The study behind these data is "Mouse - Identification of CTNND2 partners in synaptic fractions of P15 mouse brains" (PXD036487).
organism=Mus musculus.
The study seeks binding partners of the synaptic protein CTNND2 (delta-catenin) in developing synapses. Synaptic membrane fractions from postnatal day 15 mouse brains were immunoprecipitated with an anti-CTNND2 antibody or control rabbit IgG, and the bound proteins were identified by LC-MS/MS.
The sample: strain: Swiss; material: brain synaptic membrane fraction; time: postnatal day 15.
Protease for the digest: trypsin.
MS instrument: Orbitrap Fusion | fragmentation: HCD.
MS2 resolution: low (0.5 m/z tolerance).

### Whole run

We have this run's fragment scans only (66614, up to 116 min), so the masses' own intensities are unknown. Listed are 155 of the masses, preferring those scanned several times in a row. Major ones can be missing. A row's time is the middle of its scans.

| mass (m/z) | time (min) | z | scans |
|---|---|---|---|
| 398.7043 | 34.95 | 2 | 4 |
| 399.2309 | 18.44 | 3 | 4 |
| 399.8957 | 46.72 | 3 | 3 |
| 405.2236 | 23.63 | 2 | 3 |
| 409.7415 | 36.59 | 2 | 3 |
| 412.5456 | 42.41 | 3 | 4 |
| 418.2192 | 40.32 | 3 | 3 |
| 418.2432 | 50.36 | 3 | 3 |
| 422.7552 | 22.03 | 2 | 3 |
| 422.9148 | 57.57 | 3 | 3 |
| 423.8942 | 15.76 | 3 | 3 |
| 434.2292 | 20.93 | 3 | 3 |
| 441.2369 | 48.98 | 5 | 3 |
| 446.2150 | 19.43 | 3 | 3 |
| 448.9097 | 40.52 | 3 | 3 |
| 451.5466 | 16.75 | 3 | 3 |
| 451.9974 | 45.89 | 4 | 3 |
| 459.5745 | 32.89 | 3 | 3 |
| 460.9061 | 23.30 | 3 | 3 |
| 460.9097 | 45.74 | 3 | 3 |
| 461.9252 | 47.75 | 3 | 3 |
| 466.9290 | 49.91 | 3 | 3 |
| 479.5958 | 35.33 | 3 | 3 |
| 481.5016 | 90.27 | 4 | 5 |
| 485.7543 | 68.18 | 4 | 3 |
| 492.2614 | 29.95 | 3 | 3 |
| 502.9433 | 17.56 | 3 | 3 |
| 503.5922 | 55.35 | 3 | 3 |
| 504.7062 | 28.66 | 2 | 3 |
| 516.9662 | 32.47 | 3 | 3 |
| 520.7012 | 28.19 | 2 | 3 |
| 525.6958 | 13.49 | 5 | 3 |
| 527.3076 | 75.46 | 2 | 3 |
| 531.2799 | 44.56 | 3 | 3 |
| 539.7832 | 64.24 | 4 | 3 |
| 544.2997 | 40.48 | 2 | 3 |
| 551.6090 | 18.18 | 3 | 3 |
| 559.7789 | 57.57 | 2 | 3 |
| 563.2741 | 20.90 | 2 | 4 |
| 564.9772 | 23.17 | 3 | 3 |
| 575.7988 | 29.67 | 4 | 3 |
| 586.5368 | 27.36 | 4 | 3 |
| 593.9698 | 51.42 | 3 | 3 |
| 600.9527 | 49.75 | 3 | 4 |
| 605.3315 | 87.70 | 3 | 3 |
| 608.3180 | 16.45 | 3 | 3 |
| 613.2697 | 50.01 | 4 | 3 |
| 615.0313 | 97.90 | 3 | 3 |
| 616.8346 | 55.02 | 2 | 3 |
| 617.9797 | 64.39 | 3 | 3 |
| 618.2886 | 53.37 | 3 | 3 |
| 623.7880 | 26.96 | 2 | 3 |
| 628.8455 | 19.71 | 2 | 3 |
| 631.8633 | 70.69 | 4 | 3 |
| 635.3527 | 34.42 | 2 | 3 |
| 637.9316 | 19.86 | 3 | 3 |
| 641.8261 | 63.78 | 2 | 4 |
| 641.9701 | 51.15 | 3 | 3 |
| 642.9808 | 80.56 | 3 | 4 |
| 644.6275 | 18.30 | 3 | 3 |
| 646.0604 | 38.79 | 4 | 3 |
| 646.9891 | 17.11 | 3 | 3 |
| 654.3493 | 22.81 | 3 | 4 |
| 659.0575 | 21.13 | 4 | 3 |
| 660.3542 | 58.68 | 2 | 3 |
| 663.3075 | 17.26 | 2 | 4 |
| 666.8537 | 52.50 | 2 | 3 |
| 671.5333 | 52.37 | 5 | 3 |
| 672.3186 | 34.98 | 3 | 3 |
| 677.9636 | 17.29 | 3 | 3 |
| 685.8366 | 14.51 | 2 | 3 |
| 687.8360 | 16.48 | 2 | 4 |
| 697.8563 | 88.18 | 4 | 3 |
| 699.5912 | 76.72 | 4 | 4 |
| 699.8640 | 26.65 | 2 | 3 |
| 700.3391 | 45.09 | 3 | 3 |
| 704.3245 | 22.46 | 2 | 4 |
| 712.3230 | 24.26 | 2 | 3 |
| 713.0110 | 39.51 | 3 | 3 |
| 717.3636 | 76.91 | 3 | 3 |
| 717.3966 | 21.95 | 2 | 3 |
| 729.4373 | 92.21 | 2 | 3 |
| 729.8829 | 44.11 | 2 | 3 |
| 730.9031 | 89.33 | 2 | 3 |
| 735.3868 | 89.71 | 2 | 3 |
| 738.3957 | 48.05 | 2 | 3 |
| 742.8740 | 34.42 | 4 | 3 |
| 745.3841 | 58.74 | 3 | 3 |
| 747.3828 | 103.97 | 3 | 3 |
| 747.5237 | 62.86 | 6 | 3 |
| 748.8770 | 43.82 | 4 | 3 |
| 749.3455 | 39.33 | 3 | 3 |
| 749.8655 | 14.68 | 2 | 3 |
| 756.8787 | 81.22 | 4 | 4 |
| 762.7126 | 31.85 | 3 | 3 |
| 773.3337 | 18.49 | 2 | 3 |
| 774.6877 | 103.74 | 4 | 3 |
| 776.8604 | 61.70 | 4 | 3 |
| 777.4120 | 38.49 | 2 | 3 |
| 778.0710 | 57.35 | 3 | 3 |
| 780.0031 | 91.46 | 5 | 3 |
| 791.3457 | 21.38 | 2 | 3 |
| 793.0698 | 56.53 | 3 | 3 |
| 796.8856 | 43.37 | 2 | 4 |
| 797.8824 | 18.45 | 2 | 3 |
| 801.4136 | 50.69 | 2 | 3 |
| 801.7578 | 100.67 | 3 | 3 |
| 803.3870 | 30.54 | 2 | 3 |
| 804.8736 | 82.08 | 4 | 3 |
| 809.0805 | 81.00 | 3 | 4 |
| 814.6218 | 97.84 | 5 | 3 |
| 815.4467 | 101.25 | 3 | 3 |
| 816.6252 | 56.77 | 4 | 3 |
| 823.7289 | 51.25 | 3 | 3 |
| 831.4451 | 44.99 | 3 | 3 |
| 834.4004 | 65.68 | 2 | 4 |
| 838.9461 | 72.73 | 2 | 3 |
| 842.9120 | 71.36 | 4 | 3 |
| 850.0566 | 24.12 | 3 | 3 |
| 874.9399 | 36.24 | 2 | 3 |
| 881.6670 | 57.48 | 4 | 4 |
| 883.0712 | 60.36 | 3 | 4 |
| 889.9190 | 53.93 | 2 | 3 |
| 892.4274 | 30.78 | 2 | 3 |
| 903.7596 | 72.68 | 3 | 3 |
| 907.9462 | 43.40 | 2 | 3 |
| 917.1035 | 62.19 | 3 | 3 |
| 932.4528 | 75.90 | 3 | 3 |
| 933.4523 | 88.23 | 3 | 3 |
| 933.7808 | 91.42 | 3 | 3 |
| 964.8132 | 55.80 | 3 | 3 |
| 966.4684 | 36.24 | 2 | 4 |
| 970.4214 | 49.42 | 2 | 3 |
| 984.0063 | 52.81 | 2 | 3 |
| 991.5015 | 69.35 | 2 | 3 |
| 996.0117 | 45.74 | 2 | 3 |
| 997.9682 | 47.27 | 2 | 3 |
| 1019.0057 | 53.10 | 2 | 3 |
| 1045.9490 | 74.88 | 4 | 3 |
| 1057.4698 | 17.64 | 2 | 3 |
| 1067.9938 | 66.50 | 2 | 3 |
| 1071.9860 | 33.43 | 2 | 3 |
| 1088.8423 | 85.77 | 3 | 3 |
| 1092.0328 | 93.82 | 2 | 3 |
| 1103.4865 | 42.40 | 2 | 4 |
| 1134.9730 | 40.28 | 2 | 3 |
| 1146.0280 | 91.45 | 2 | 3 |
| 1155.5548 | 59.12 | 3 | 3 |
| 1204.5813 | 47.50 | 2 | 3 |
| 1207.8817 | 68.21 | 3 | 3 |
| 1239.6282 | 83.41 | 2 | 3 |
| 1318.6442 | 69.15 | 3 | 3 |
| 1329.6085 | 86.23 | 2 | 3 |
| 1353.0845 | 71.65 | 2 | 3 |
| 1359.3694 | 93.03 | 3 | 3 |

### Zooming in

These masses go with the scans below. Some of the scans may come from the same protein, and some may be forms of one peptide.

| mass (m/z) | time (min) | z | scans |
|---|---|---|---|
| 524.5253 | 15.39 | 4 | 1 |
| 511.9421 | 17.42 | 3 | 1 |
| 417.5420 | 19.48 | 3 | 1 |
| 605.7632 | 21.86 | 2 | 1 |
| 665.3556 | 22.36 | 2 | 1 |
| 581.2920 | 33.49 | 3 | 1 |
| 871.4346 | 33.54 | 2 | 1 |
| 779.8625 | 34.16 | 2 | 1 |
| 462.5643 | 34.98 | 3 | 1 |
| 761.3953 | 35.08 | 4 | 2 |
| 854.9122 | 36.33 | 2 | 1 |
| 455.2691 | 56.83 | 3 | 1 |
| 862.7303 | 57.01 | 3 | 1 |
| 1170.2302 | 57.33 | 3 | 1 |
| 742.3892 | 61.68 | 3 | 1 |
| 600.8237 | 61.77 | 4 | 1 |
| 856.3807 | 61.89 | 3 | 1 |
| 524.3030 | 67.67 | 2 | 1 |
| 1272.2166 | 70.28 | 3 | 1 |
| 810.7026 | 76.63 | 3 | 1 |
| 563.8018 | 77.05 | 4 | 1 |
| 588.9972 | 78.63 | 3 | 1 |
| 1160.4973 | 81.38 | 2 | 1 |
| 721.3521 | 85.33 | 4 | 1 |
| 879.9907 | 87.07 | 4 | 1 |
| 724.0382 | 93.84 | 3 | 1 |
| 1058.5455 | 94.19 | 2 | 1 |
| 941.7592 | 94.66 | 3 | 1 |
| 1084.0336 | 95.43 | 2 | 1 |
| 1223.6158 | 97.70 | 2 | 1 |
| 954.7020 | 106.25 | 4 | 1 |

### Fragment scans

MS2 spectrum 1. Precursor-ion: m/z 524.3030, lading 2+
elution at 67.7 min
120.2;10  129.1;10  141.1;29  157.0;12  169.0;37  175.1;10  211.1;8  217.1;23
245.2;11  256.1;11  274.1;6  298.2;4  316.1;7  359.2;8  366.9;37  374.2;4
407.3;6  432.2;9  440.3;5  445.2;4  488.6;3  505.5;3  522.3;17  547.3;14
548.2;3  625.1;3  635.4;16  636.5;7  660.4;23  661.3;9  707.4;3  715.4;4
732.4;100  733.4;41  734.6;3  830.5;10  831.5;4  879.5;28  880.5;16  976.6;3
Plausible peptides: {"APFPLYALR": "99%"}
Protein: Guanine nucleotide-exchange factor SEC12 (Preb, Q9WUQ2)
Fragment matches:
120.2;10(imm(F))  129.1;10(?)  141.1;29(a(2))  157.0;12(y(1)-H2O)  169.0;37(b(2))  175.1;10(y(1))  211.1;8(?)  217.1;23(?)
245.2;11(?)  256.1;11(?)  274.1;6(?)  298.2;4(b(3)-H2O)  316.1;7(b(3))  359.2;8(y(3))  366.9;37(y(6)++)  374.2;4(?)
407.3;6(?)  432.2;9(?)  440.3;5(y(7)++)  445.2;4(?)  488.6;3(?)  505.5;3(?)  522.3;17(y(4))  547.3;14(?)
548.2;3(?)  625.1;3(?)  635.4;16(y(5))  636.5;7(y(5) iso1)  660.4;23(?)  661.3;9(?)  707.4;3(?)  715.4;4(y(6)-NH3)
732.4;100(y(6))  733.4;41(y(6) iso1)  734.6;3(?)  830.5;10(?)  831.5;4(?)  879.5;28(y(7))  880.5;16(y(7) iso1)  976.6;3(y(8))

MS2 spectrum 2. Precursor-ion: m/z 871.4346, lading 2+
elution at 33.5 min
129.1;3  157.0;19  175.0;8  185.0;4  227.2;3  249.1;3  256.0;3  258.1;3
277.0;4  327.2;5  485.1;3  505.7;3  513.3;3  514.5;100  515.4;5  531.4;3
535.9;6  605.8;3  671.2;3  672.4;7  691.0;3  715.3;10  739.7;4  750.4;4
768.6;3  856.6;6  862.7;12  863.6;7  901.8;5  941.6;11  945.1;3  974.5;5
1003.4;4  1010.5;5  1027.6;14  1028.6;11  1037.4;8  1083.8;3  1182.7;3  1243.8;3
Plausible peptides: {"SPAAWSDPGSRVPSATR": "90%"}
Protein: Rho GTPase-activating protein 23 (Arhgap23, Q69ZH9)
Fragment matches:
129.1;3(?)  157.0;19(a(2) or y(1)-H2O)  175.0;8(y(1))  185.0;4(b(2))  227.2;3(?)  249.1;3(?)  256.0;3(b(3))  258.1;3(y(2)-H2O)
277.0;4(?)  327.2;5(b(4))  485.1;3(?)  505.7;3(?)  513.3;3(?)  514.5;100(y(10)++)  515.4;5(?)  531.4;3(y(5))
535.9;6(?)  605.8;3(?)  671.2;3(?)  672.4;7(?)  691.0;3(?)  715.3;10(b(7))  739.7;4(?)  750.4;4(?)
768.6;3(?)  856.6;6(y(8)-NH3)  862.7;12(prec-H2O++)  863.6;7(?)  901.8;5(?)  941.6;11(?)  945.1;3(?)  974.5;5(?)
1003.4;4(?)  1010.5;5(y(10)-NH3)  1027.6;14(y(10))  1028.6;11(y(10) iso1)  1037.4;8(?)  1083.8;3(?)  1182.7;3(?)  1243.8;3(?)

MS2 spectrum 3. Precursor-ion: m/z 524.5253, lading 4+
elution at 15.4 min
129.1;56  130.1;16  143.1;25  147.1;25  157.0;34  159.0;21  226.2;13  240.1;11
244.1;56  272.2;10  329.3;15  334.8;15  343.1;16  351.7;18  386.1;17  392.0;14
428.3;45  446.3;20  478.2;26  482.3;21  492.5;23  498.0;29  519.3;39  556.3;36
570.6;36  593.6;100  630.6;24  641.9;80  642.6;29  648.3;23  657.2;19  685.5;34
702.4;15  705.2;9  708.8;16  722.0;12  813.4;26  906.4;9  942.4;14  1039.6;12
Plausible peptides: {"GLRTQEQPPGSKEDSVAAPK": "99%"}
Protein: Rho GTPase-activating protein 23 (Arhgap23, Q69ZH9)
Fragment matches:
129.1;56(y(1)-H2O)  130.1;16(?)  143.1;25(a(2))  147.1;25(y(1))  157.0;34(?)  159.0;21(?)  226.2;13(y(2)-H2O)  240.1;11(?)
244.1;56(y(2))  272.2;10(?)  329.3;15(?)  334.8;15(?)  343.1;16(b(6)++)  351.7;18(?)  386.1;17(y(4))  392.0;14(?)
428.3;45(b(4))  446.3;20(?)  478.2;26(?)  482.3;21(?)  492.5;23(?)  498.0;29(?)  519.3;39(?)  556.3;36(b(5))
570.6;36(?)  593.6;100(y(12)++)  630.6;24(?)  641.9;80(y(13)++)  642.6;29(?)  648.3;23(?)  657.2;19(?)  685.5;34(b(6))
702.4;15(?)  705.2;9(b(13)++)  708.8;16(?)  722.0;12(?)  813.4;26(b(7))  906.4;9(?)  942.4;14(?)  1039.6;12(?)

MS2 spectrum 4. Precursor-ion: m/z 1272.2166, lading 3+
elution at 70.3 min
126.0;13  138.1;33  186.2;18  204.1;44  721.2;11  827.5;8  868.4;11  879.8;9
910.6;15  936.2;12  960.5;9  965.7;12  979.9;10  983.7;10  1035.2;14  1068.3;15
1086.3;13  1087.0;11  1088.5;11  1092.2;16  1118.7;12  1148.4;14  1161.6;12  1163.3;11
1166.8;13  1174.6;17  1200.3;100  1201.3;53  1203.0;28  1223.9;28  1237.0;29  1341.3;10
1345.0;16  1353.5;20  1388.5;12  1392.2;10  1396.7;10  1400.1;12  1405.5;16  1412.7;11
Plausible peptides: no confident match

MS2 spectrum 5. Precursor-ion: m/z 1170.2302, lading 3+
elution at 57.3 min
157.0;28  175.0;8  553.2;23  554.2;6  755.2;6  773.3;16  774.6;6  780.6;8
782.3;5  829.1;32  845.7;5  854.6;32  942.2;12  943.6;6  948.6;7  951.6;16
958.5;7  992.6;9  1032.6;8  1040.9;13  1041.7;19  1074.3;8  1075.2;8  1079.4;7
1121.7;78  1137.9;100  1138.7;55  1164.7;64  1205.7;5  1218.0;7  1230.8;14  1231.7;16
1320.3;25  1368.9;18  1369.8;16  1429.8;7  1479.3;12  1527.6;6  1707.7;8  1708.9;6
Plausible peptides: {"KEQAGQMPETAAGEPTPEPPRTSS[+79.9663]PTSLPPLAR": "75%", "KEQAGQMPETAAGEPTPEPPRTS[+79.9663]SPTSLPPLAR": "10%"}
Protein: Eukaryotic translation initiation factor 4 gamma 3 (Eif4g3, Q80XI3)
Fragment matches for the leading candidate:
157.0;28(y(1)-H2O)  175.0;8(y(1))  553.2;23(y(5))  554.2;6(?)  755.2;6(b(7)-H2O)  773.3;16(b(7))  774.6;6(?)  780.6;8(?)
782.3;5(?)  829.1;32(y(15)++)  845.7;5(?)  854.6;32(y(8))  942.2;12(y(17)++)  943.6;6(y(18)-H3PO4++)  948.6;7(b(27)+++)  951.6;16(y(9))
958.5;7(?)  992.6;9(y(18)++)  1032.6;8(?)  1040.9;13(y(19)++)  1041.7;19(?)  1074.3;8(?)  1075.2;8(?)  1079.4;7(?)
1121.7;78(y(32)-H2O+++)  1137.9;100(prec-H3PO4+++)  1138.7;55(?)  1164.7;64(?)  1205.7;5(y(11))  1218.0;7(?)  1230.8;14(b(24)-H3PO4++)  1231.7;16(?)
1320.3;25(y(25)++)  1368.9;18(y(26)++)  1369.8;16(?)  1429.8;7(b(28)-H3PO4++)  1479.3;12(?)  1527.6;6(b(29)++)  1707.7;8(?)  1708.9;6(?)

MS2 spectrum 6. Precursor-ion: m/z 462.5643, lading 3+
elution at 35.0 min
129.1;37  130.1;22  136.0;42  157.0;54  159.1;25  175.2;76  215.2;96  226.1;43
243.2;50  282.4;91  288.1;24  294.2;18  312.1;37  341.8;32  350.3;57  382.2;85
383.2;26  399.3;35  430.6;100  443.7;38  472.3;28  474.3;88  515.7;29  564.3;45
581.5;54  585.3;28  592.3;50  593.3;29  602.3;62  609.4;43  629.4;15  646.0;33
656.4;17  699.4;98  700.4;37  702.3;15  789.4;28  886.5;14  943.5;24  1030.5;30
Plausible peptides: {"IEISGPSNFEHR": "99%"}
Protein: Serine/threonine-protein kinase PAK 5 (Pak5, Q8C015)
Fragment matches:
129.1;37(?)  130.1;22(?)  136.0;42(?)  157.0;54(?)  159.1;25(?)  175.2;76(y(1))  215.2;96(a(2))  226.1;43(?)
243.2;50(b(2))  282.4;91(?)  288.1;24(?)  294.2;18(y(2)-H2O)  312.1;37(y(2))  341.8;32(?)  350.3;57(?)  382.2;85(y(10)+++)
383.2;26(?)  399.3;35(?)  430.6;100(?)  443.7;38(y(7)++)  472.3;28(y(8)++ or a(5))  474.3;88(?)  515.7;29(y(9)++)  564.3;45(?)
581.5;54(?)  585.3;28(?)  592.3;50(?)  593.3;29(?)  602.3;62(?)  609.4;43(?)  629.4;15(?)  646.0;33(?)
656.4;17(a(7))  699.4;98(?)  700.4;37(?)  702.3;15(y(5))  789.4;28(y(6))  886.5;14(y(7))  943.5;24(y(8))  1030.5;30(y(9))

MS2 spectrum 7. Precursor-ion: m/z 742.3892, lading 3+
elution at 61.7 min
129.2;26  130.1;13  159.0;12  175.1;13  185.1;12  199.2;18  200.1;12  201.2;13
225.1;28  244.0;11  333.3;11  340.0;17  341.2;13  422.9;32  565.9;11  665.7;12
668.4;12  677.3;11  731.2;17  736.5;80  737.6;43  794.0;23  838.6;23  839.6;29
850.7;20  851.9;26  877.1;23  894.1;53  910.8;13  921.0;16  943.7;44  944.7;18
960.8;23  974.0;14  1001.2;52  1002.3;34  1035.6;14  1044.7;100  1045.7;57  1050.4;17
Plausible peptides: {"HSDVSLANAELEDSRISLLR": "99%"}
Protein: Regulating synaptic membrane exocytosis protein 2 (Rims2, Q9EQZ7)
Fragment matches:
129.2;26(?)  130.1;13(?)  159.0;12(?)  175.1;13(y(1))  185.1;12(?)  199.2;18(?)  200.1;12(?)  201.2;13(y(3)++)
225.1;28(b(2))  244.0;11(?)  333.3;11(?)  340.0;17(b(3))  341.2;13(?)  422.9;32(y(7)++)  565.9;11(?)  665.7;12(?)
668.4;12(?)  677.3;11(?)  731.2;17(?)  736.5;80(prec-H2O+++)  737.6;43(?)  794.0;23(y(14)++)  838.6;23(?)  839.6;29(?)
850.7;20(y(15)++)  851.9;26(?)  877.1;23(?)  894.1;53(y(16)++)  910.8;13(?)  921.0;16(?)  943.7;44(y(17)++)  944.7;18(?)
960.8;23(?)  974.0;14(?)  1001.2;52(y(18)++)  1002.3;34(?)  1035.6;14(y(19)-H2O++)  1044.7;100(y(19)++)  1045.7;57(?)  1050.4;17(?)

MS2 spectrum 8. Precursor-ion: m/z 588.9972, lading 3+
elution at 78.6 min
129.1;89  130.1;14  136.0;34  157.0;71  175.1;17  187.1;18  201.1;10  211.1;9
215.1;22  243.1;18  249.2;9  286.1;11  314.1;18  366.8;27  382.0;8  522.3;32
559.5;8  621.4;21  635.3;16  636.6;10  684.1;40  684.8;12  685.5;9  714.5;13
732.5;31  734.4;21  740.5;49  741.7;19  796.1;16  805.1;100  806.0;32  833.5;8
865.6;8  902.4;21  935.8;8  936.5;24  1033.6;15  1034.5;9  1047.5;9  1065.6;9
Against scan 1, this peptide measures about 717.38 Da heavier. Recurring here: scan 1's y(1), y(4), y(5), y(6) and y(6)++. Shifted by that mass: scan 1's b(3) to 1033.6 (b(9) here).
Plausible peptides: {"GVELYRAPFPLYALR": "99%"}
Protein: Guanine nucleotide-exchange factor SEC12 (Preb, Q9WUQ2)
Fragment matches:
129.1;89(a(2))  130.1;14(?)  136.0;34(imm(Y))  157.0;71(b(2))  175.1;17(y(1))  187.1;18(?)  201.1;10(?)  211.1;9(?)
215.1;22(?)  243.1;18(?)  249.2;9(?)  286.1;11(b(3))  314.1;18(?)  366.8;27(y(6)++)  382.0;8(?)  522.3;32(y(4))
559.5;8(?)  621.4;21(?)  635.3;16(y(5))  636.6;10(?)  684.1;40(y(11)++)  684.8;12(?)  685.5;9(?)  714.5;13(?)
732.5;31(y(6))  734.4;21(?)  740.5;49(y(12)++)  741.7;19(?)  796.1;16(b(14)++ or y(13)-H2O++)  805.1;100(y(13)++)  806.0;32(?)  833.5;8(?)
865.6;8(?)  902.4;21(?)  935.8;8(?)  936.5;24(?)  1033.6;15(b(9))  1034.5;9(b(9) iso1)  1047.5;9(y(9))  1065.6;9(?)

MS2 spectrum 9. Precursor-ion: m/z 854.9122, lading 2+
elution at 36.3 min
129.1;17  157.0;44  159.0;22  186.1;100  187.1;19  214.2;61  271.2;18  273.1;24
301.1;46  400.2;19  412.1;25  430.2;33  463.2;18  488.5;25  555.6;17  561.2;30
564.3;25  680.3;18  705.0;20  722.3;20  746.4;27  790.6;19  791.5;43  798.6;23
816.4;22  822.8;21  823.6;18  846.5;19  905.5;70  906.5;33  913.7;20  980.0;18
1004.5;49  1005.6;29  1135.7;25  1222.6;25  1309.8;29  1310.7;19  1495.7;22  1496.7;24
Plausible peptides: {"NVGESSMVNGGLTSQTK": "99%"}
Protein: Protein spire homolog 1 (Spire1, D3YTL8)
Fragment matches:
129.1;17(y(1)-H2O)  157.0;44(?)  159.0;22(?)  186.1;100(a(2))  187.1;19(?)  214.2;61(b(2))  271.2;18(b(3))  273.1;24(?)
301.1;46(?)  400.2;19(b(4))  412.1;25(?)  430.2;33(?)  463.2;18(y(4))  488.5;25(?)  555.6;17(?)  561.2;30(?)
564.3;25(y(5))  680.3;18(?)  705.0;20(?)  722.3;20(?)  746.4;27(?)  790.6;19(?)  791.5;43(y(8))  798.6;23(?)
816.4;22(?)  822.8;21(?)  823.6;18(?)  846.5;19(?)  905.5;70(y(9))  906.5;33(y(9) iso1)  913.7;20(?)  980.0;18(?)
1004.5;49(y(10))  1005.6;29(y(10) iso1)  1135.7;25(y(11))  1222.6;25(y(12))  1309.8;29(y(13))  1310.7;19(y(13) iso1)  1495.7;22(y(15))  1496.7;24(y(15) iso1)

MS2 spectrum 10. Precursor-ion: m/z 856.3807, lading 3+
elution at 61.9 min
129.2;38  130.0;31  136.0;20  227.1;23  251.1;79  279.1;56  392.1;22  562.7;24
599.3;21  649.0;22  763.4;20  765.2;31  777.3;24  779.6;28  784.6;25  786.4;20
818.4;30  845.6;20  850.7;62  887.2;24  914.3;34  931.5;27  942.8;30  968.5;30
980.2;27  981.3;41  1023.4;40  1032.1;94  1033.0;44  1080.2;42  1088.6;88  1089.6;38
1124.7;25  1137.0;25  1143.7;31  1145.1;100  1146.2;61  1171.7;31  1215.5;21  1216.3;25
Plausible peptides: {"DYLLCDYNRDGDSYRSPWSNK": "90%"}
Protein: F-actin-capping protein subunit beta (Capzb, P47757)
Fragment matches:
129.2;38(y(1)-H2O)  130.0;31(?)  136.0;20(imm(Y))  227.1;23(?)  251.1;79(a(2))  279.1;56(b(2))  392.1;22(b(3))  562.7;24(y(9)++)
599.3;21(?)  649.0;22(y(11)++)  763.4;20(?)  765.2;31(?)  777.3;24(?)  779.6;28(?)  784.6;25(y(13)++)  786.4;20(?)
818.4;30(y(20)+++)  845.6;20(?)  850.7;62(prec-H2O+++)  887.2;24(?)  914.3;34(?)  931.5;27(?)  942.8;30(?)  968.5;30(?)
980.2;27(?)  981.3;41(?)  1023.4;40(?)  1032.1;94(y(17)++)  1033.0;44(?)  1080.2;42(?)  1088.6;88(y(18)++)  1089.6;38(?)
1124.7;25(y(9))  1137.0;25(?)  1143.7;31(?)  1145.1;100(y(19)++)  1146.2;61(?)  1171.7;31(?)  1215.5;21(?)  1216.3;25(?)

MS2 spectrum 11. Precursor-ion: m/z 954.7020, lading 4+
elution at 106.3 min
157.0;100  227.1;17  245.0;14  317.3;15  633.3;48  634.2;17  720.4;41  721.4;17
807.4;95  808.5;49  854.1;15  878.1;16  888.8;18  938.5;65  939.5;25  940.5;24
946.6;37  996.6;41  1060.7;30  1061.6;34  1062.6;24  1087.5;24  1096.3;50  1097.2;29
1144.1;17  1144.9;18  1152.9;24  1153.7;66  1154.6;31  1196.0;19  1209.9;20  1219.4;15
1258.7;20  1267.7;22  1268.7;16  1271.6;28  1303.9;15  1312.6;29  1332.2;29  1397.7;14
Plausible peptides: {"LIMEEKADDERIFDWVEANLDESQMSSPTFLR via the M+1 peak": "20%", "LIMEEKADDERIFDWVEAN[+0.9840]LDESQMSSPTFLR": "5%"}
Protein: Eukaryotic translation initiation factor 4 gamma 3 (Eif4g3, Q80XI3), if the peptide is right
Fragment matches for the leading candidate:
157.0;100(?)  227.1;17(b(2))  245.0;14(?)  317.3;15(y(5)++)  633.3;48(y(5))  634.2;17(y(5) iso1)  720.4;41(y(6))  721.4;17(y(6) iso1)
807.4;95(y(7))  808.5;49(y(7) iso1)  854.1;15(?)  878.1;16(?)  888.8;18(?)  938.5;65(y(8))  939.5;25(y(8) iso1)  940.5;24(?)
946.6;37(b(15)++)  996.6;41(?)  1060.7;30(b(17)++)  1061.6;34(b(27)+++)  1062.6;24(?)  1087.5;24(b(18)-NH3++ or b(18)-H2O++)  1096.3;50(b(18)++)  1097.2;29(?)
1144.1;17(b(19)-H2O++)  1144.9;18(?)  1152.9;24(b(19)++)  1153.7;66(?)  1154.6;31(?)  1196.0;19(?)  1209.9;20(b(20)++)  1219.4;15(?)
1258.7;20(?)  1267.7;22(?)  1268.7;16(?)  1271.6;28(?)  1303.9;15(?)  1312.6;29(?)  1332.2;29(?)  1397.7;14(y(12))

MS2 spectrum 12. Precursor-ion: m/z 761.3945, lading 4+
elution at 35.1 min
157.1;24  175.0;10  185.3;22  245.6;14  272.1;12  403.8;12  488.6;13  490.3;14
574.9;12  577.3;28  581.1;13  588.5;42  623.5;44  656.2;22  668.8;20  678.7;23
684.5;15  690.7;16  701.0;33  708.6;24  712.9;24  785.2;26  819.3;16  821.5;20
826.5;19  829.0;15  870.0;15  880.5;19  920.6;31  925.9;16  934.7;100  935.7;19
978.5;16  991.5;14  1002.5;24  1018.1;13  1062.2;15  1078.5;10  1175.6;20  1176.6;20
Plausible peptides: {"QRPLTTEAARKPGSSASEPSATELSPAFR": "90%"}
Protein: Proline rich 36 (Prr36, E9PV26)
Fragment matches:
157.1;24(y(1)-H2O)  175.0;10(y(1))  185.3;22(?)  245.6;14(y(4)++)  272.1;12(?)  403.8;12(?)  488.6;13(?)  490.3;14(y(4))
574.9;12(?)  577.3;28(y(5))  581.1;13(?)  588.5;42(y(11)++)  623.5;44(b(18)+++)  656.2;22(?)  668.8;20(?)  678.7;23(?)
684.5;15(?)  690.7;16(?)  701.0;33(?)  708.6;24(b(21)+++)  712.9;24(?)  785.2;26(b(23)+++)  819.3;16(y(16)++ or y(7))  821.5;20(?)
826.5;19(b(7) or b(16)++)  829.0;15(?)  870.0;15(b(17)++)  880.5;19(b(8)-NH3)  920.6;31(y(8))  925.9;16(?)  934.7;100(b(18)++)  935.7;19(?)
978.5;16(?)  991.5;14(y(9))  1002.5;24(?)  1018.1;13(?)  1062.2;15(b(21)++)  1078.5;10(y(10))  1175.6;20(y(11))  1176.6;20(?)

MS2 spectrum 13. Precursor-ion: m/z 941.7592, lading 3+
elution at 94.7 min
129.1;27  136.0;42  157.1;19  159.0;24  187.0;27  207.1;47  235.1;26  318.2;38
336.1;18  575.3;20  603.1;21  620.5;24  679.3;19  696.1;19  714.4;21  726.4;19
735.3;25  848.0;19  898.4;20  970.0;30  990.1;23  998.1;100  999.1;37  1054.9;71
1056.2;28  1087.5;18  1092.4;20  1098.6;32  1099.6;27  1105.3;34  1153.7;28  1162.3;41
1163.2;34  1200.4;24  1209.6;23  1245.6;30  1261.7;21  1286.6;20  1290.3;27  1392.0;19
Plausible peptides: {"SFTYNTIGEDSDVFFSLYDMREGK via the M+2 peak": "90%"}
Protein: Dedicator of cytokinesis protein 3 (Dock3, Q8CIQ7)
Fragment matches:
129.1;27(y(1)-H2O)  136.0;42(imm(Y))  157.1;19(?)  159.0;24(?)  187.0;27(?)  207.1;47(a(2))  235.1;26(b(2))  318.2;38(b(3)-H2O)
336.1;18(b(3))  575.3;20(?)  603.1;21(?)  620.5;24(y(5))  679.3;19(?)  696.1;19(?)  714.4;21(b(6))  726.4;19(?)
735.3;25(y(6))  848.0;19(?)  898.4;20(y(7))  970.0;30(?)  990.1;23(?)  998.1;100(y(17)++)  999.1;37(?)  1054.9;71(y(18)++)
1056.2;28(?)  1087.5;18(?)  1092.4;20(?)  1098.6;32(y(9))  1099.6;27(y(9) iso1)  1105.3;34(y(19)++)  1153.7;28(?)  1162.3;41(y(20)++)
1163.2;34(?)  1200.4;24(?)  1209.6;23(?)  1245.6;30(y(10))  1261.7;21(?)  1286.6;20(?)  1290.3;27(?)  1392.0;19(?)

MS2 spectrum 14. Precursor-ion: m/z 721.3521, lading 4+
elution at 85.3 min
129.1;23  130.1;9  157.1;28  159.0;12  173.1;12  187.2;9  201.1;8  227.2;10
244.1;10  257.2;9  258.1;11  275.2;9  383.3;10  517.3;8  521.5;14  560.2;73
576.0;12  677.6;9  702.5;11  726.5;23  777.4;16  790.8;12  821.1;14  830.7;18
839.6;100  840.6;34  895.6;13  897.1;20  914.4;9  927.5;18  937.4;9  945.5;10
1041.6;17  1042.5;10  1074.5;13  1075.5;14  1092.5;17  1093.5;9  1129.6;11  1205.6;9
Plausible peptides: {"EADLSWKDFLPEGEDVHHFLLEQK": "99%"}
Protein: Eukaryotic translation initiation factor 4 gamma 3 (Eif4g3, Q80XI3)
Fragment matches:
129.1;23(?)  130.1;9(?)  157.1;28(?)  159.0;12(?)  173.1;12(a(2))  187.2;9(?)  201.1;8(b(2))  227.2;10(?)
244.1;10(?)  257.2;9(y(2)-H2O)  258.1;11(y(2)-NH3)  275.2;9(y(2))  383.3;10(?)  517.3;8(y(4))  521.5;14(?)  560.2;73(y(14)+++)
576.0;12(y(9)++)  677.6;9(?)  702.5;11(b(6))  726.5;23(y(12)++)  777.4;16(y(6))  790.8;12(y(13)++)  821.1;14(?)  830.7;18(b(7) or y(14)-H2O++)
839.6;100(y(14)++)  840.6;34(?)  895.6;13(?)  897.1;20(?)  914.4;9(y(7))  927.5;18(b(8)-H2O)  937.4;9(?)  945.5;10(b(8))
1041.6;17(?)  1042.5;10(?)  1074.5;13(b(9)-H2O)  1075.5;14(b(9)-NH3)  1092.5;17(b(9))  1093.5;9(b(9) iso1)  1129.6;11(?)  1205.6;9(b(10))

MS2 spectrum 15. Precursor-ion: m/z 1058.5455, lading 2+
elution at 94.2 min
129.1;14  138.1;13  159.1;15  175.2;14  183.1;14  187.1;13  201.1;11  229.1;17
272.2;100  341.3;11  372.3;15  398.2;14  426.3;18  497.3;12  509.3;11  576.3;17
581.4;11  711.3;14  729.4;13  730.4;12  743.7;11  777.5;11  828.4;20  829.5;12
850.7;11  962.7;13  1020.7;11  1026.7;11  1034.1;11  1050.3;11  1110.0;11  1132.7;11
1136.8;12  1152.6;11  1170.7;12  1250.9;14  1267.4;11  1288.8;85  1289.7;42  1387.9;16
Plausible peptides: {"APAWATMVPEPISALPPDPR": "90%"}
Protein: Rho GTPase-activating protein 23 (Arhgap23, Q69ZH9)
Fragment matches:
129.1;14(?)  138.1;13(?)  159.1;15(imm(W))  175.2;14(y(1))  183.1;14(?)  187.1;13(?)  201.1;11(?)  229.1;17(?)
272.2;100(y(2))  341.3;11(?)  372.3;15(?)  398.2;14(a(4))  426.3;18(b(4))  497.3;12(b(5))  509.3;11(?)  576.3;17(?)
581.4;11(y(5))  711.3;14(b(7)-H2O)  729.4;13(b(7))  730.4;12(?)  743.7;11(?)  777.5;11(?)  828.4;20(b(8))  829.5;12(b(8) iso1)
850.7;11(?)  962.7;13(?)  1020.7;11(?)  1026.7;11(?)  1034.1;11(?)  1050.3;11(?)  1110.0;11(?)  1132.7;11(?)
1136.8;12(?)  1152.6;11(?)  1170.7;12(?)  1250.9;14(?)  1267.4;11(?)  1288.8;85(y(12))  1289.7;42(y(12) iso1)  1387.9;16(y(13))

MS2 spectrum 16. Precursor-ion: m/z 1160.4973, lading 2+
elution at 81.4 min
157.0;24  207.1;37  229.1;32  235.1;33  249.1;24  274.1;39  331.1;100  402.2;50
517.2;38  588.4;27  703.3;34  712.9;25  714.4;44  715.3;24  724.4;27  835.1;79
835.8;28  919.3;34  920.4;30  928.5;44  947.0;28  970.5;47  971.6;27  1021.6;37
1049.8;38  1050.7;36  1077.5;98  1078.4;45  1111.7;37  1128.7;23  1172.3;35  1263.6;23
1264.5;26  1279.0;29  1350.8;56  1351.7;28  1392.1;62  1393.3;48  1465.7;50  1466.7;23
Plausible peptides: {"SFFTDGSLDSWGTSEDADAPSK": "99%"}
Protein: Rho GTPase-activating protein 23 (Arhgap23, Q69ZH9)
Fragment matches:
157.0;24(?)  207.1;37(a(2))  229.1;32(?)  235.1;33(b(2))  249.1;24(?)  274.1;39(?)  331.1;100(y(3))  402.2;50(y(4))
517.2;38(y(5))  588.4;27(y(6))  703.3;34(y(7))  712.9;25(?)  714.4;44(?)  715.3;24(?)  724.4;27(y(14)-H2O++ or b(7)-H2O)  835.1;79(?)
835.8;28(?)  919.3;34(y(9))  920.4;30(?)  928.5;44(?)  947.0;28(?)  970.5;47(b(9))  971.6;27(b(9) iso1)  1021.6;37(?)
1049.8;38(?)  1050.7;36(?)  1077.5;98(y(11))  1078.4;45(y(11) iso1)  1111.7;37(?)  1128.7;23(?)  1172.3;35(?)  1263.6;23(y(12))
1264.5;26(?)  1279.0;29(?)  1350.8;56(y(13))  1351.7;28(y(13) iso1)  1392.1;62(?)  1393.3;48(?)  1465.7;50(y(14))  1466.7;23(y(14) iso1)

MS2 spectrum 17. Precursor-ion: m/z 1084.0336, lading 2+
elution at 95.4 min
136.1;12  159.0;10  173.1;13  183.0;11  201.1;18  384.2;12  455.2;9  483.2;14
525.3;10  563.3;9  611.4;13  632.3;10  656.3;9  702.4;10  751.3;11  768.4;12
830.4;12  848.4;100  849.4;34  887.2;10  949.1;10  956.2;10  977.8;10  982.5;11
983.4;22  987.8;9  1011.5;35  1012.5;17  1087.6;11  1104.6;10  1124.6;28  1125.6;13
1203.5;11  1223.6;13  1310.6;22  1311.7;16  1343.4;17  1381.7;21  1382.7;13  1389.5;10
Plausible peptides: {"SINSVDGLASVLYPGCDTLDK": "90%"}
Protein: Fatty acid CoA ligase Acsl3 (Acsl3, Q9CZW4)
Fragment matches:
136.1;12(imm(Y))  159.0;10(?)  173.1;13(a(2))  183.0;11(b(2)-H2O)  201.1;18(b(2))  384.2;12(b(4)-H2O)  455.2;9(?)  483.2;14(b(5)-H2O)
525.3;10(?)  563.3;9(?)  611.4;13(?)  632.3;10(?)  656.3;9(b(7)-NH3)  702.4;10(?)  751.3;11(y(7))  768.4;12(b(8)-H2O)
830.4;12(y(8)-H2O)  848.4;100(y(8))  849.4;34(y(8) iso1)  887.2;10(?)  949.1;10(?)  956.2;10(?)  977.8;10(?)  982.5;11(?)
983.4;22(?)  987.8;9(?)  1011.5;35(y(9))  1012.5;17(y(9) iso1)  1087.6;11(?)  1104.6;10(?)  1124.6;28(y(10))  1125.6;13(y(10) iso1)
1203.5;11(?)  1223.6;13(y(11))  1310.6;22(y(12))  1311.7;16(y(12) iso1)  1343.4;17(?)  1381.7;21(y(13))  1382.7;13(y(13) iso1)  1389.5;10(?)

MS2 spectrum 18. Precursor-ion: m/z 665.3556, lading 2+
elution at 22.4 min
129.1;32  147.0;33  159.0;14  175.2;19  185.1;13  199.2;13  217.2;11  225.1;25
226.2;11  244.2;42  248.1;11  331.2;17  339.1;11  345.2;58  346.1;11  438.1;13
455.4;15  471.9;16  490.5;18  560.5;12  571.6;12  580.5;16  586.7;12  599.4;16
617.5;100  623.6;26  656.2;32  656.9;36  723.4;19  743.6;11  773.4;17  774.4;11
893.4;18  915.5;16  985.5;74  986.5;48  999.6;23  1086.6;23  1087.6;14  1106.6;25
Plausible peptides: {"SRLDVTTPESPK": "99%"}
Protein: Protein spire homolog 1 (Spire1, D3YTL8)
Fragment matches:
129.1;32(y(1)-H2O)  147.0;33(y(1))  159.0;14(?)  175.2;19(?)  185.1;13(?)  199.2;13(?)  217.2;11(?)  225.1;25(?)
226.2;11(?)  244.2;42(y(2) or b(2))  248.1;11(?)  331.2;17(y(3))  339.1;11(b(3)-H2O)  345.2;58(?)  346.1;11(?)  438.1;13(?)
455.4;15(b(4)-NH3)  471.9;16(?)  490.5;18(?)  560.5;12(?)  571.6;12(?)  580.5;16(?)  586.7;12(?)  599.4;16(?)
617.5;100(?)  623.6;26(?)  656.2;32(prec-H2O++)  656.9;36(?)  723.4;19(?)  743.6;11(?)  773.4;17(b(7))  774.4;11(?)
893.4;18(?)  915.5;16(?)  985.5;74(?)  986.5;48(?)  999.6;23(b(9))  1086.6;23(y(10) or b(10))  1087.6;14(?)  1106.6;25(?)

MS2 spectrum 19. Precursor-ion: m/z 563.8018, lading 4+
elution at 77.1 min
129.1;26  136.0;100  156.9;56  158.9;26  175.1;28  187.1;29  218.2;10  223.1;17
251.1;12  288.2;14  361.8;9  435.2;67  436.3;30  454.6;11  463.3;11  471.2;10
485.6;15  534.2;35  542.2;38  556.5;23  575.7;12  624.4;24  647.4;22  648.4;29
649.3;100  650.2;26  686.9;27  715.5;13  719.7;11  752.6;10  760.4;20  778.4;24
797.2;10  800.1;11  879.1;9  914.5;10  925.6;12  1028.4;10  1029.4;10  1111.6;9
Plausible peptides: {"KVILGHYNWLSYEDVFIR": "99%"}
Protein: Fatty acid CoA ligase Acsl3 (Acsl3, Q9CZW4)
Fragment matches:
129.1;26(?)  136.0;100(imm(Y))  156.9;56(?)  158.9;26(imm(W))  175.1;28(y(1))  187.1;29(?)  218.2;10(y(3)++)  223.1;17(?)
251.1;12(?)  288.2;14(y(2))  361.8;9(?)  435.2;67(y(3))  436.3;30(?)  454.6;11(?)  463.3;11(b(8)++)  471.2;10(y(7)++)
485.6;15(?)  534.2;35(y(4))  542.2;38(?)  556.5;23(b(9)++)  575.7;12(?)  624.4;24(?)  647.4;22(b(11)-H2O++)  648.4;29(b(6))
649.3;100(y(5))  650.2;26(y(5) iso1)  686.9;27(?)  715.5;13(?)  719.7;11(?)  752.6;10(?)  760.4;20(y(6)-H2O)  778.4;24(y(6))
797.2;10(?)  800.1;11(?)  879.1;9(?)  914.5;10(?)  925.6;12(b(8))  1028.4;10(y(8))  1029.4;10(?)  1111.6;9(b(9))

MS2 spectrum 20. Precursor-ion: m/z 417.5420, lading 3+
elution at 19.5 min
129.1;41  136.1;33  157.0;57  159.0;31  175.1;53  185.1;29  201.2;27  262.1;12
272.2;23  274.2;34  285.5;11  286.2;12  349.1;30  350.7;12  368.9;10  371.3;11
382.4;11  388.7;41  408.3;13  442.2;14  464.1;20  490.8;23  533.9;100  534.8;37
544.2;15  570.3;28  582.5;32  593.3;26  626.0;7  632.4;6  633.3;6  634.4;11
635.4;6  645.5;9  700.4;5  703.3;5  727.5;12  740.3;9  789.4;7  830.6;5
Plausible peptides: {"SPGRLFEDSSR": "99%"}
Protein: Citron Rho-interacting kinase (Cit, P49025)
Fragment matches:
129.1;41(?)  136.1;33(?)  157.0;57(a(2) or y(1)-H2O)  159.0;31(?)  175.1;53(y(1))  185.1;29(b(2))  201.2;27(?)  262.1;12(y(2))
272.2;23(?)  274.2;34(?)  285.5;11(?)  286.2;12(?)  349.1;30(y(3))  350.7;12(?)  368.9;10(?)  371.3;11(?)
382.4;11(?)  388.7;41(y(10)+++)  408.3;13(?)  442.2;14(?)  464.1;20(y(4))  490.8;23(?)  533.9;100(y(9)++)  534.8;37(?)
544.2;15(?)  570.3;28(?)  582.5;32(y(10)++)  593.3;26(y(5))  626.0;7(?)  632.4;6(?)  633.3;6(?)  634.4;11(?)
635.4;6(?)  645.5;9(?)  700.4;5(?)  703.3;5(?)  727.5;12(?)  740.3;9(y(6))  789.4;7(?)  830.6;5(?)

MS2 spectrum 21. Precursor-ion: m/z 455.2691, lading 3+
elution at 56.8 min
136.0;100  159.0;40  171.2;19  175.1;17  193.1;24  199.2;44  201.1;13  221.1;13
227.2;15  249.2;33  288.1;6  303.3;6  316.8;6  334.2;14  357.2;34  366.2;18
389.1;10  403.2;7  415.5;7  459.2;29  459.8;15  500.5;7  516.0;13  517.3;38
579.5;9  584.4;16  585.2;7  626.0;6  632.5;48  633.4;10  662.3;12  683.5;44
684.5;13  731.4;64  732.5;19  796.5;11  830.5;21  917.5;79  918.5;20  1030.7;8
Plausible peptides: {"M[+15.9949]WLSVVKFLPK": "90%"}
Protein: Monoacylglycerol lipase ABHD6 (Abhd6, Q8R2Y0)
Fragment matches:
136.0;100(?)  159.0;40(imm(W))  171.2;19(?)  175.1;17(?)  193.1;24(?)  199.2;44(?)  201.1;13(?)  221.1;13(?)
227.2;15(y(2)-NH3)  249.2;33(?)  288.1;6(?)  303.3;6(?)  316.8;6(y(5)++)  334.2;14(b(2))  357.2;34(y(3))  366.2;18(y(6)++)
389.1;10(?)  403.2;7(?)  415.5;7(?)  459.2;29(y(8)++)  459.8;15(?)  500.5;7(?)  516.0;13(y(9)++)  517.3;38(?)
579.5;9(?)  584.4;16(?)  585.2;7(?)  626.0;6(?)  632.5;48(y(5))  633.4;10(?)  662.3;12(?)  683.5;44(?)
684.5;13(?)  731.4;64(y(6))  732.5;19(?)  796.5;11(?)  830.5;21(y(7))  917.5;79(y(8))  918.5;20(y(8) iso1)  1030.7;8(y(9))

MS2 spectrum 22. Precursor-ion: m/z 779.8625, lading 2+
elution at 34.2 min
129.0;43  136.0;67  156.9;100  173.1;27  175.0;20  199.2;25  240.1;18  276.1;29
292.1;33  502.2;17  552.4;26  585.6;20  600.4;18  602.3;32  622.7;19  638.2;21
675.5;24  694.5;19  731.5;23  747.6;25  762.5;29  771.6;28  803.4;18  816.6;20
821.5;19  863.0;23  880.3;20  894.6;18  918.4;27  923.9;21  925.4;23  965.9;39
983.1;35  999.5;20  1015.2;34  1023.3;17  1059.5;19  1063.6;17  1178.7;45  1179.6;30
Plausible peptides: unknown

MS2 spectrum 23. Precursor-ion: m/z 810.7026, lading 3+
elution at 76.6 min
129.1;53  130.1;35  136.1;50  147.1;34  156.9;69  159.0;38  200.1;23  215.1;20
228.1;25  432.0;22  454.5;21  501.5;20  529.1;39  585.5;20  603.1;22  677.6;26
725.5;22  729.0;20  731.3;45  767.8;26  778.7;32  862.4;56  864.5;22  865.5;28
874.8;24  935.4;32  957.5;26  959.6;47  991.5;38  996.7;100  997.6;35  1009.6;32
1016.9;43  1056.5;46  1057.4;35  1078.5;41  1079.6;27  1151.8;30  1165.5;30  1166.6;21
Plausible peptides: {"GFKGTWEELCNSSEMENEVLK": "90%"}
Protein: Fatty acid CoA ligase Acsl3 (Acsl3, Q9CZW4)
Fragment matches:
129.1;53(y(1)-H2O)  130.1;35(?)  136.1;50(?)  147.1;34(y(1))  156.9;69(?)  159.0;38(imm(W))  200.1;23(?)  215.1;20(?)
228.1;25(?)  432.0;22(y(7)++)  454.5;21(?)  501.5;20(?)  529.1;39(?)  585.5;20(y(5)-NH3)  603.1;22(?)  677.6;26(?)
725.5;22(?)  729.0;20(?)  731.3;45(y(6))  767.8;26(?)  778.7;32(?)  862.4;56(y(7))  864.5;22(?)  865.5;28(?)
874.8;24(?)  935.4;32(b(8))  957.5;26(?)  959.6;47(?)  991.5;38(y(8))  996.7;100(?)  997.6;35(?)  1009.6;32(?)
1016.9;43(?)  1056.5;46(?)  1057.4;35(?)  1078.5;41(y(9))  1079.6;27(y(9) iso1)  1151.8;30(?)  1165.5;30(y(10))  1166.6;21(y(10) iso1)

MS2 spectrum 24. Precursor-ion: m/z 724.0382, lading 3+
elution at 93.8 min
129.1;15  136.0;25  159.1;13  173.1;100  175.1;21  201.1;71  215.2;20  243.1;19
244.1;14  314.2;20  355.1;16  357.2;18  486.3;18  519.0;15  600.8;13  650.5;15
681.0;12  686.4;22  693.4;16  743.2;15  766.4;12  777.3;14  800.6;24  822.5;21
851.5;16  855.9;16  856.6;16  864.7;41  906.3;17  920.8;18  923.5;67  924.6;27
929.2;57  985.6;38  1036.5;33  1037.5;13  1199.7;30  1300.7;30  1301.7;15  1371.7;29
Plausible peptides: {"SLLEQDLATYITECSSLKR": "99%"}
Protein: Citron Rho-interacting kinase (Cit, P49025)
Fragment matches:
129.1;15(?)  136.0;25(imm(Y))  159.1;13(?)  173.1;100(a(2))  175.1;21(y(1))  201.1;71(b(2))  215.2;20(?)  243.1;19(?)
244.1;14(?)  314.2;20(b(3))  355.1;16(?)  357.2;18(?)  486.3;18(b(9)++ or y(4)-NH3)  519.0;15(y(9)++)  600.8;13(?)  650.5;15(?)
681.0;12(?)  686.4;22(b(6) or y(12)++)  693.4;16(y(6))  743.2;15(y(13)++)  766.4;12(?)  777.3;14(?)  800.6;24(y(14)++)  822.5;21(y(7))
851.5;16(?)  855.9;16(?)  856.6;16(?)  864.7;41(y(15)++)  906.3;17(?)  920.8;18(?)  923.5;67(y(8))  924.6;27(y(8) iso1)
929.2;57(y(16)++)  985.6;38(y(17)++)  1036.5;33(y(9))  1037.5;13(y(9) iso1)  1199.7;30(y(10))  1300.7;30(y(11))  1301.7;15(y(11) iso1)  1371.7;29(y(12))

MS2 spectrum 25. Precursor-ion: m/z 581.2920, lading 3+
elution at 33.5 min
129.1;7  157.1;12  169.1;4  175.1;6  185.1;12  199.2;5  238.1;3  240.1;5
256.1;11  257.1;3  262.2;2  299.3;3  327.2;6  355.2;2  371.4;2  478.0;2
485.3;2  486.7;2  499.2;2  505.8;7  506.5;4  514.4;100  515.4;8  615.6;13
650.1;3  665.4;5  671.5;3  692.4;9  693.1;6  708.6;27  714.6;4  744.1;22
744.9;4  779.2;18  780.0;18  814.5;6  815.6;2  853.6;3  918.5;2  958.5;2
The same neutral mass as scan 2, in a different charge state and at about the same time. Shared peaks include scan 2's b(2), b(3), b(4), y(1) and y(10)++.
Plausible peptides: {"SPAAWSDPGSRVPSATR": "90%"}
Protein: Rho GTPase-activating protein 23 (Arhgap23, Q69ZH9)
Fragment matches:
129.1;7(?)  157.1;12(a(2) or y(1)-H2O)  169.1;4(?)  175.1;6(y(1))  185.1;12(b(2))  199.2;5(?)  238.1;3(b(3)-H2O)  240.1;5(?)
256.1;11(b(3))  257.1;3(?)  262.2;2(?)  299.3;3(?)  327.2;6(b(4))  355.2;2(?)  371.4;2(?)  478.0;2(?)
485.3;2(?)  486.7;2(?)  499.2;2(?)  505.8;7(?)  506.5;4(?)  514.4;100(y(10)++)  515.4;8(?)  615.6;13(y(12)++)
650.1;3(?)  665.4;5(?)  671.5;3(?)  692.4;9(?)  693.1;6(?)  708.6;27(y(13)++)  714.6;4(?)  744.1;22(y(14)++)
744.9;4(?)  779.2;18(y(15)++)  780.0;18(?)  814.5;6(?)  815.6;2(?)  853.6;3(?)  918.5;2(?)  958.5;2(?)

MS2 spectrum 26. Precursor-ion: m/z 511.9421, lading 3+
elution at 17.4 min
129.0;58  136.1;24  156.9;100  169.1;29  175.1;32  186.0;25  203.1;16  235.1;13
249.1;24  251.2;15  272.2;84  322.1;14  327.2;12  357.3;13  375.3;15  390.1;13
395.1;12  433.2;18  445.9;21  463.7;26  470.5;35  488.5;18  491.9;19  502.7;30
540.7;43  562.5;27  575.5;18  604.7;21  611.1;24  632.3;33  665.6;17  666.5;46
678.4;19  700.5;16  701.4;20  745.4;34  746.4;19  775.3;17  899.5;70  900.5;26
Plausible peptides: {"GQQALHPTQTTVPR": "99%"}
Protein: Proline rich 36 (Prr36, E9PV26)
Fragment matches:
129.0;58(?)  136.1;24(?)  156.9;100(?)  169.1;29(b(2)-NH3)  175.1;32(y(1))  186.0;25(b(2) or y(3)++)  203.1;16(?)  235.1;13(?)
249.1;24(?)  251.2;15(?)  272.2;84(y(2))  322.1;14(?)  327.2;12(?)  357.3;13(?)  375.3;15(?)  390.1;13(?)
395.1;12(?)  433.2;18(?)  445.9;21(?)  463.7;26(?)  470.5;35(?)  488.5;18(?)  491.9;19(?)  502.7;30(?)
540.7;43(?)  562.5;27(?)  575.5;18(y(10)++)  604.7;21(?)  611.1;24(y(11)++)  632.3;33(?)  665.6;17(?)  666.5;46(?)
678.4;19(?)  700.5;16(?)  701.4;20(y(6))  745.4;34(?)  746.4;19(?)  775.3;17(?)  899.5;70(y(8))  900.5;26(y(8) iso1)

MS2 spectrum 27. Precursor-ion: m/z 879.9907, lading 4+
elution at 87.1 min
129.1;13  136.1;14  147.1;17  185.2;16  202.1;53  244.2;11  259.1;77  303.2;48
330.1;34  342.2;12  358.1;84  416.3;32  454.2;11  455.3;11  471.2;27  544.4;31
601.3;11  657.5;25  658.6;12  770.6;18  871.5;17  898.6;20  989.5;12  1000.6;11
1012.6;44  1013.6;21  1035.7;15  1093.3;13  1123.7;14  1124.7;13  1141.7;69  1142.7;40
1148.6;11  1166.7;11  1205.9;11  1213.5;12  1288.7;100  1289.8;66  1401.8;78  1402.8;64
Plausible peptides: no confident match

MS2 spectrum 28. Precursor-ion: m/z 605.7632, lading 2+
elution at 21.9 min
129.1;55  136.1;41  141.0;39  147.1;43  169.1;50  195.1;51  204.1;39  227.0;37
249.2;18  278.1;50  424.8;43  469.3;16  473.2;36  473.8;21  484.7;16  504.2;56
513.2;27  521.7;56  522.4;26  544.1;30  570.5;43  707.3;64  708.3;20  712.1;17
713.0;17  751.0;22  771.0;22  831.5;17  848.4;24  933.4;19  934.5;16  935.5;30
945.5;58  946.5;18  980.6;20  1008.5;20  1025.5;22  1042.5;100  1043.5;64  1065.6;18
Plausible peptides: {"HGDAYYPEMK": "98%"}
Protein: Serine/threonine-protein kinase PAK 5 (Pak5, Q8C015)
Fragment matches:
129.1;55(y(1)-H2O)  136.1;41(imm(Y))  141.0;39(?)  147.1;43(y(1))  169.1;50(?)  195.1;51(b(2))  204.1;39(?)  227.0;37(?)
249.2;18(?)  278.1;50(y(2))  424.8;43(?)  469.3;16(?)  473.2;36(?)  473.8;21(?)  484.7;16(?)  504.2;56(y(4))
513.2;27(?)  521.7;56(?)  522.4;26(?)  544.1;30(b(5))  570.5;43(?)  707.3;64(b(6))  708.3;20(b(6) iso1)  712.1;17(?)
713.0;17(?)  751.0;22(?)  771.0;22(?)  831.5;17(?)  848.4;24(?)  933.4;19(b(8))  934.5;16(?)  935.5;30(?)
945.5;58(?)  946.5;18(?)  980.6;20(?)  1008.5;20(?)  1025.5;22(?)  1042.5;100(?)  1043.5;64(?)  1065.6;18(?)

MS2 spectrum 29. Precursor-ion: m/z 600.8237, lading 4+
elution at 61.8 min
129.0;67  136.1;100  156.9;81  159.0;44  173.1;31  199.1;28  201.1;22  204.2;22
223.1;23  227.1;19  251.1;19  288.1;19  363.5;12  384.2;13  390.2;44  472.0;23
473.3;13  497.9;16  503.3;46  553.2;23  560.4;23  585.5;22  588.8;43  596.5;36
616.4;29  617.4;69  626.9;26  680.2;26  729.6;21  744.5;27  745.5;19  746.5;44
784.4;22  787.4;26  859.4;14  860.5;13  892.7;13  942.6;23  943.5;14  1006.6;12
Plausible peptides: {"YSLHENMDKIKVPTQIIWGK": "99%"}
Protein: Monoacylglycerol lipase ABHD6 (Abhd6, Q8R2Y0)
Fragment matches:
129.0;67(y(1)-H2O)  136.1;100(imm(Y))  156.9;81(?)  159.0;44(imm(W))  173.1;31(?)  199.1;28(?)  201.1;22(?)  204.2;22(y(2))
223.1;23(a(2))  227.1;19(?)  251.1;19(b(2) or b(4)++)  288.1;19(?)  363.5;12(?)  384.2;13(?)  390.2;44(y(3))  472.0;23(y(8)++)
473.3;13(?)  497.9;16(?)  503.3;46(y(4))  553.2;23(y(14)+++ or b(14)+++)  560.4;23(?)  585.5;22(y(10)++)  588.8;43(?)  596.5;36(prec-H2O++++)
616.4;29(y(5) or b(10)++)  617.4;69(?)  626.9;26(?)  680.2;26(?)  729.6;21(?)  744.5;27(y(6))  745.5;19(?)  746.5;44(y(19)+++)
784.4;22(?)  787.4;26(?)  859.4;14(?)  860.5;13(?)  892.7;13(?)  942.6;23(y(8))  943.5;14(y(8) iso1)  1006.6;12(?)

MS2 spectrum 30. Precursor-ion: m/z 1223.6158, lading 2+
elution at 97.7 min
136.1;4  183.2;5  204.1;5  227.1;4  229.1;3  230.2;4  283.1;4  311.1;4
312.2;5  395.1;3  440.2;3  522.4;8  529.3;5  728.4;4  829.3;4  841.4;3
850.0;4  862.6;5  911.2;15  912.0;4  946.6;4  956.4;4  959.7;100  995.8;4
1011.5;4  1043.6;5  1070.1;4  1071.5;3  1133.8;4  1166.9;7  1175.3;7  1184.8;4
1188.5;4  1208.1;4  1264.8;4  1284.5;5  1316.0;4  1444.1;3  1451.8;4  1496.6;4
Plausible peptides: {"DLTQAPPPSGLQGLDDIGYIGYR": "90%"}
Protein: Rho GTPase-activating protein 23 (Arhgap23, Q69ZH9)
Fragment matches:
136.1;4(imm(Y))  183.2;5(?)  204.1;5(?)  227.1;4(?)  229.1;3(b(2))  230.2;4(?)  283.1;4(?)  311.1;4(?)
312.2;5(b(3)-H2O)  395.1;3(y(3))  440.2;3(b(4)-H2O)  522.4;8(?)  529.3;5(b(5))  728.4;4(y(6))  829.3;4(?)  841.4;3(y(7))
850.0;4(?)  862.6;5(y(16)++)  911.2;15(y(17)++)  912.0;4(?)  946.6;4(b(10)-H2O)  956.4;4(y(8))  959.7;100(y(18)++)  995.8;4(?)
1011.5;4(?)  1043.6;5(?)  1070.1;4(?)  1071.5;3(y(9))  1133.8;4(?)  1166.9;7(?)  1175.3;7(?)  1184.8;4(y(10))
1188.5;4(b(12)-NH3)  1208.1;4(?)  1264.8;4(?)  1284.5;5(?)  1316.0;4(?)  1444.1;3(?)  1451.8;4(?)  1496.6;4(?)

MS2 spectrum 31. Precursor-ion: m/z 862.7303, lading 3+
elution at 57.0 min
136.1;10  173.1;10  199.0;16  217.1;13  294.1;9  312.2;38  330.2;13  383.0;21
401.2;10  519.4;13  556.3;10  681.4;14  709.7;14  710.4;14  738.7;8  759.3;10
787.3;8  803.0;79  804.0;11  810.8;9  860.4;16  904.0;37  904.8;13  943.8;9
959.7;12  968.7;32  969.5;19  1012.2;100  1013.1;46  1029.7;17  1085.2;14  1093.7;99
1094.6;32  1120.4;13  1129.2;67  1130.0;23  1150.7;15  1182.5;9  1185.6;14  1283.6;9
Plausible peptides: {"ESLAYSESDWGPSLDDYDRRPK": "99%"}
Protein: Serine/threonine-protein kinase PAK 5 (Pak5, Q8C015)
Fragment matches:
136.1;10(imm(Y))  173.1;10(?)  199.0;16(b(2)-H2O)  217.1;13(b(2))  294.1;9(?)  312.2;38(b(3)-H2O)  330.2;13(b(3))  383.0;21(b(4)-H2O or y(3)-NH3)
401.2;10(b(4))  519.4;13(?)  556.3;10(y(4))  681.4;14(y(11)++)  709.7;14(y(12)++)  710.4;14(?)  738.7;8(?)  759.3;10(?)
787.3;8(?)  803.0;79(y(13)++)  804.0;11(?)  810.8;9(?)  860.4;16(y(14)++)  904.0;37(y(15)++)  904.8;13(?)  943.8;9(?)
959.7;12(y(16)-H2O++)  968.7;32(y(16)++)  969.5;19(?)  1012.2;100(y(17)++)  1013.1;46(?)  1029.7;17(?)  1085.2;14(?)  1093.7;99(y(18)++)
1094.6;32(?)  1120.4;13(?)  1129.2;67(y(19)++)  1130.0;23(?)  1150.7;15(?)  1182.5;9(?)  1185.6;14(y(20)++)  1283.6;9(?)

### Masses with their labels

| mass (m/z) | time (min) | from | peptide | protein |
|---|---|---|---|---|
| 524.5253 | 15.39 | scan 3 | GLRTQEQPPGSKEDSVAAPK | Arhgap23 |
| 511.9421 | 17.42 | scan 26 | GQQALHPTQTTVPR | Prr36 |
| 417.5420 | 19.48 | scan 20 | SPGRLFEDSSR | Cit |
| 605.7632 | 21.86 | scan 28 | HGDAYYPEMK | Pak5 |
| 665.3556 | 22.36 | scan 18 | SRLDVTTPESPK | Spire1 |
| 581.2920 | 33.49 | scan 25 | SPAAWSDPGSRVPSATR | Arhgap23 |
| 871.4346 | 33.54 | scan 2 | SPAAWSDPGSRVPSATR | Arhgap23 |
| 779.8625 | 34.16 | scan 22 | unknown | - |
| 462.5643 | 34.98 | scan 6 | IEISGPSNFEHR | Pak5 |
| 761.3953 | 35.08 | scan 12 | QRPLTTEAARKPGSSASEPSATELSPAFR | Prr36 |
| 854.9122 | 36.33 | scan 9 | NVGESSMVNGGLTSQTK | Spire1 |
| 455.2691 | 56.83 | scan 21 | M[+15.9949]WLSVVKFLPK | Abhd6 |
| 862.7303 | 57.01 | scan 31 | ESLAYSESDWGPSLDDYDRRPK | Pak5 |
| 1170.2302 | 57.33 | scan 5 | KEQAGQMPETAAGEPTPEPPRTSS[+79.9663]PTSLPPLAR (site uncertain) | Eif4g3 |
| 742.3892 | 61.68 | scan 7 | HSDVSLANAELEDSRISLLR | Rims2 |
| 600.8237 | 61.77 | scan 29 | YSLHENMDKIKVPTQIIWGK | Abhd6 |
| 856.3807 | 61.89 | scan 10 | DYLLCDYNRDGDSYRSPWSNK | Capzb |
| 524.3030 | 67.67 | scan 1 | APFPLYALR | Preb |
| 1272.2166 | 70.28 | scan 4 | unknown | - |
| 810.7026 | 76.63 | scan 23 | GFKGTWEELCNSSEMENEVLK | Acsl3 |
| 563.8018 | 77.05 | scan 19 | KVILGHYNWLSYEDVFIR | Acsl3 |
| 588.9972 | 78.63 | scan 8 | GVELYRAPFPLYALR | Preb |
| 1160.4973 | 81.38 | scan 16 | SFFTDGSLDSWGTSEDADAPSK | Arhgap23 |
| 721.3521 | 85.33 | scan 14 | EADLSWKDFLPEGEDVHHFLLEQK | Eif4g3 |
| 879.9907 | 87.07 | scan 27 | unknown | - |
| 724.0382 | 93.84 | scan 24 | SLLEQDLATYITECSSLKR | Cit |
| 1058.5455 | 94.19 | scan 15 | APAWATMVPEPISALPPDPR | Arhgap23 |
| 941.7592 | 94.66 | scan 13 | SFTYNTIGEDSDVFFSLYDMREGK via the M+2 peak | Dock3 |
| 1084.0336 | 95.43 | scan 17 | SINSVDGLASVLYPGCDTLDK | Acsl3 |
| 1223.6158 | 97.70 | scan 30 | DLTQAPPPSGLQGLDDIGYIGYR | Arhgap23 |
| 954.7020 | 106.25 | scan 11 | LIMEEKADDERIFDWVEANLDESQMSSPTFLR via the M+1 peak (only a guess) | Eif4g3, if the peptide is right |

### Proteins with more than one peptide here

- Scans 1 and 8: 2 peptides of Guanine nucleotide-exchange factor SEC12 (Preb, Q9WUQ2). These scans cover residues 6-20 of its 417 residues.
- Scans 2, 3, 15, 16, 25 and 30: 5 peptides of Rho GTPase-activating protein 23 (Arhgap23, Q69ZH9). These scans cover residues 201-237, 396-418, 649-670 and 861-880 of its 1483 residues.
- Scans 5 and 14: 2 peptides of Eukaryotic translation initiation factor 4 gamma 3 (Eif4g3, Q80XI3). These scans cover residues 244-276 and 1372-1395 of its 1579 residues. Scan 11 may belong here too.
- Scans 6, 28 and 31: 3 peptides of Serine/threonine-protein kinase PAK 5 (Pak5, Q8C015). These scans cover residues 9-20, 177-186 and 248-269 of its 719 residues.
- Scans 9 and 18: 2 peptides of Protein spire homolog 1 (Spire1, D3YTL8). These scans cover residues 236-264 of its 643 residues.
- Scans 12 and 26: 2 peptides of Proline rich 36 (Prr36, E9PV26). These scans cover residues 234-262 and 313-326 of its 1098 residues.
- Scans 17, 19 and 23: 3 peptides of Fatty acid CoA ligase Acsl3 (Acsl3, Q9CZW4). These scans cover residues 70-90, 126-143 and 640-660 of its 720 residues.
- Scans 20 and 24: 2 peptides of Citron Rho-interacting kinase (Cit, P49025). These scans cover residues 500-518 and 2021-2031 of its 2055 residues.
- Scans 21 and 29: 2 peptides of Monoacylglycerol lipase ABHD6 (Abhd6, Q8R2Y0). These scans cover residues 86-96 and 257-276 of its 336 residues.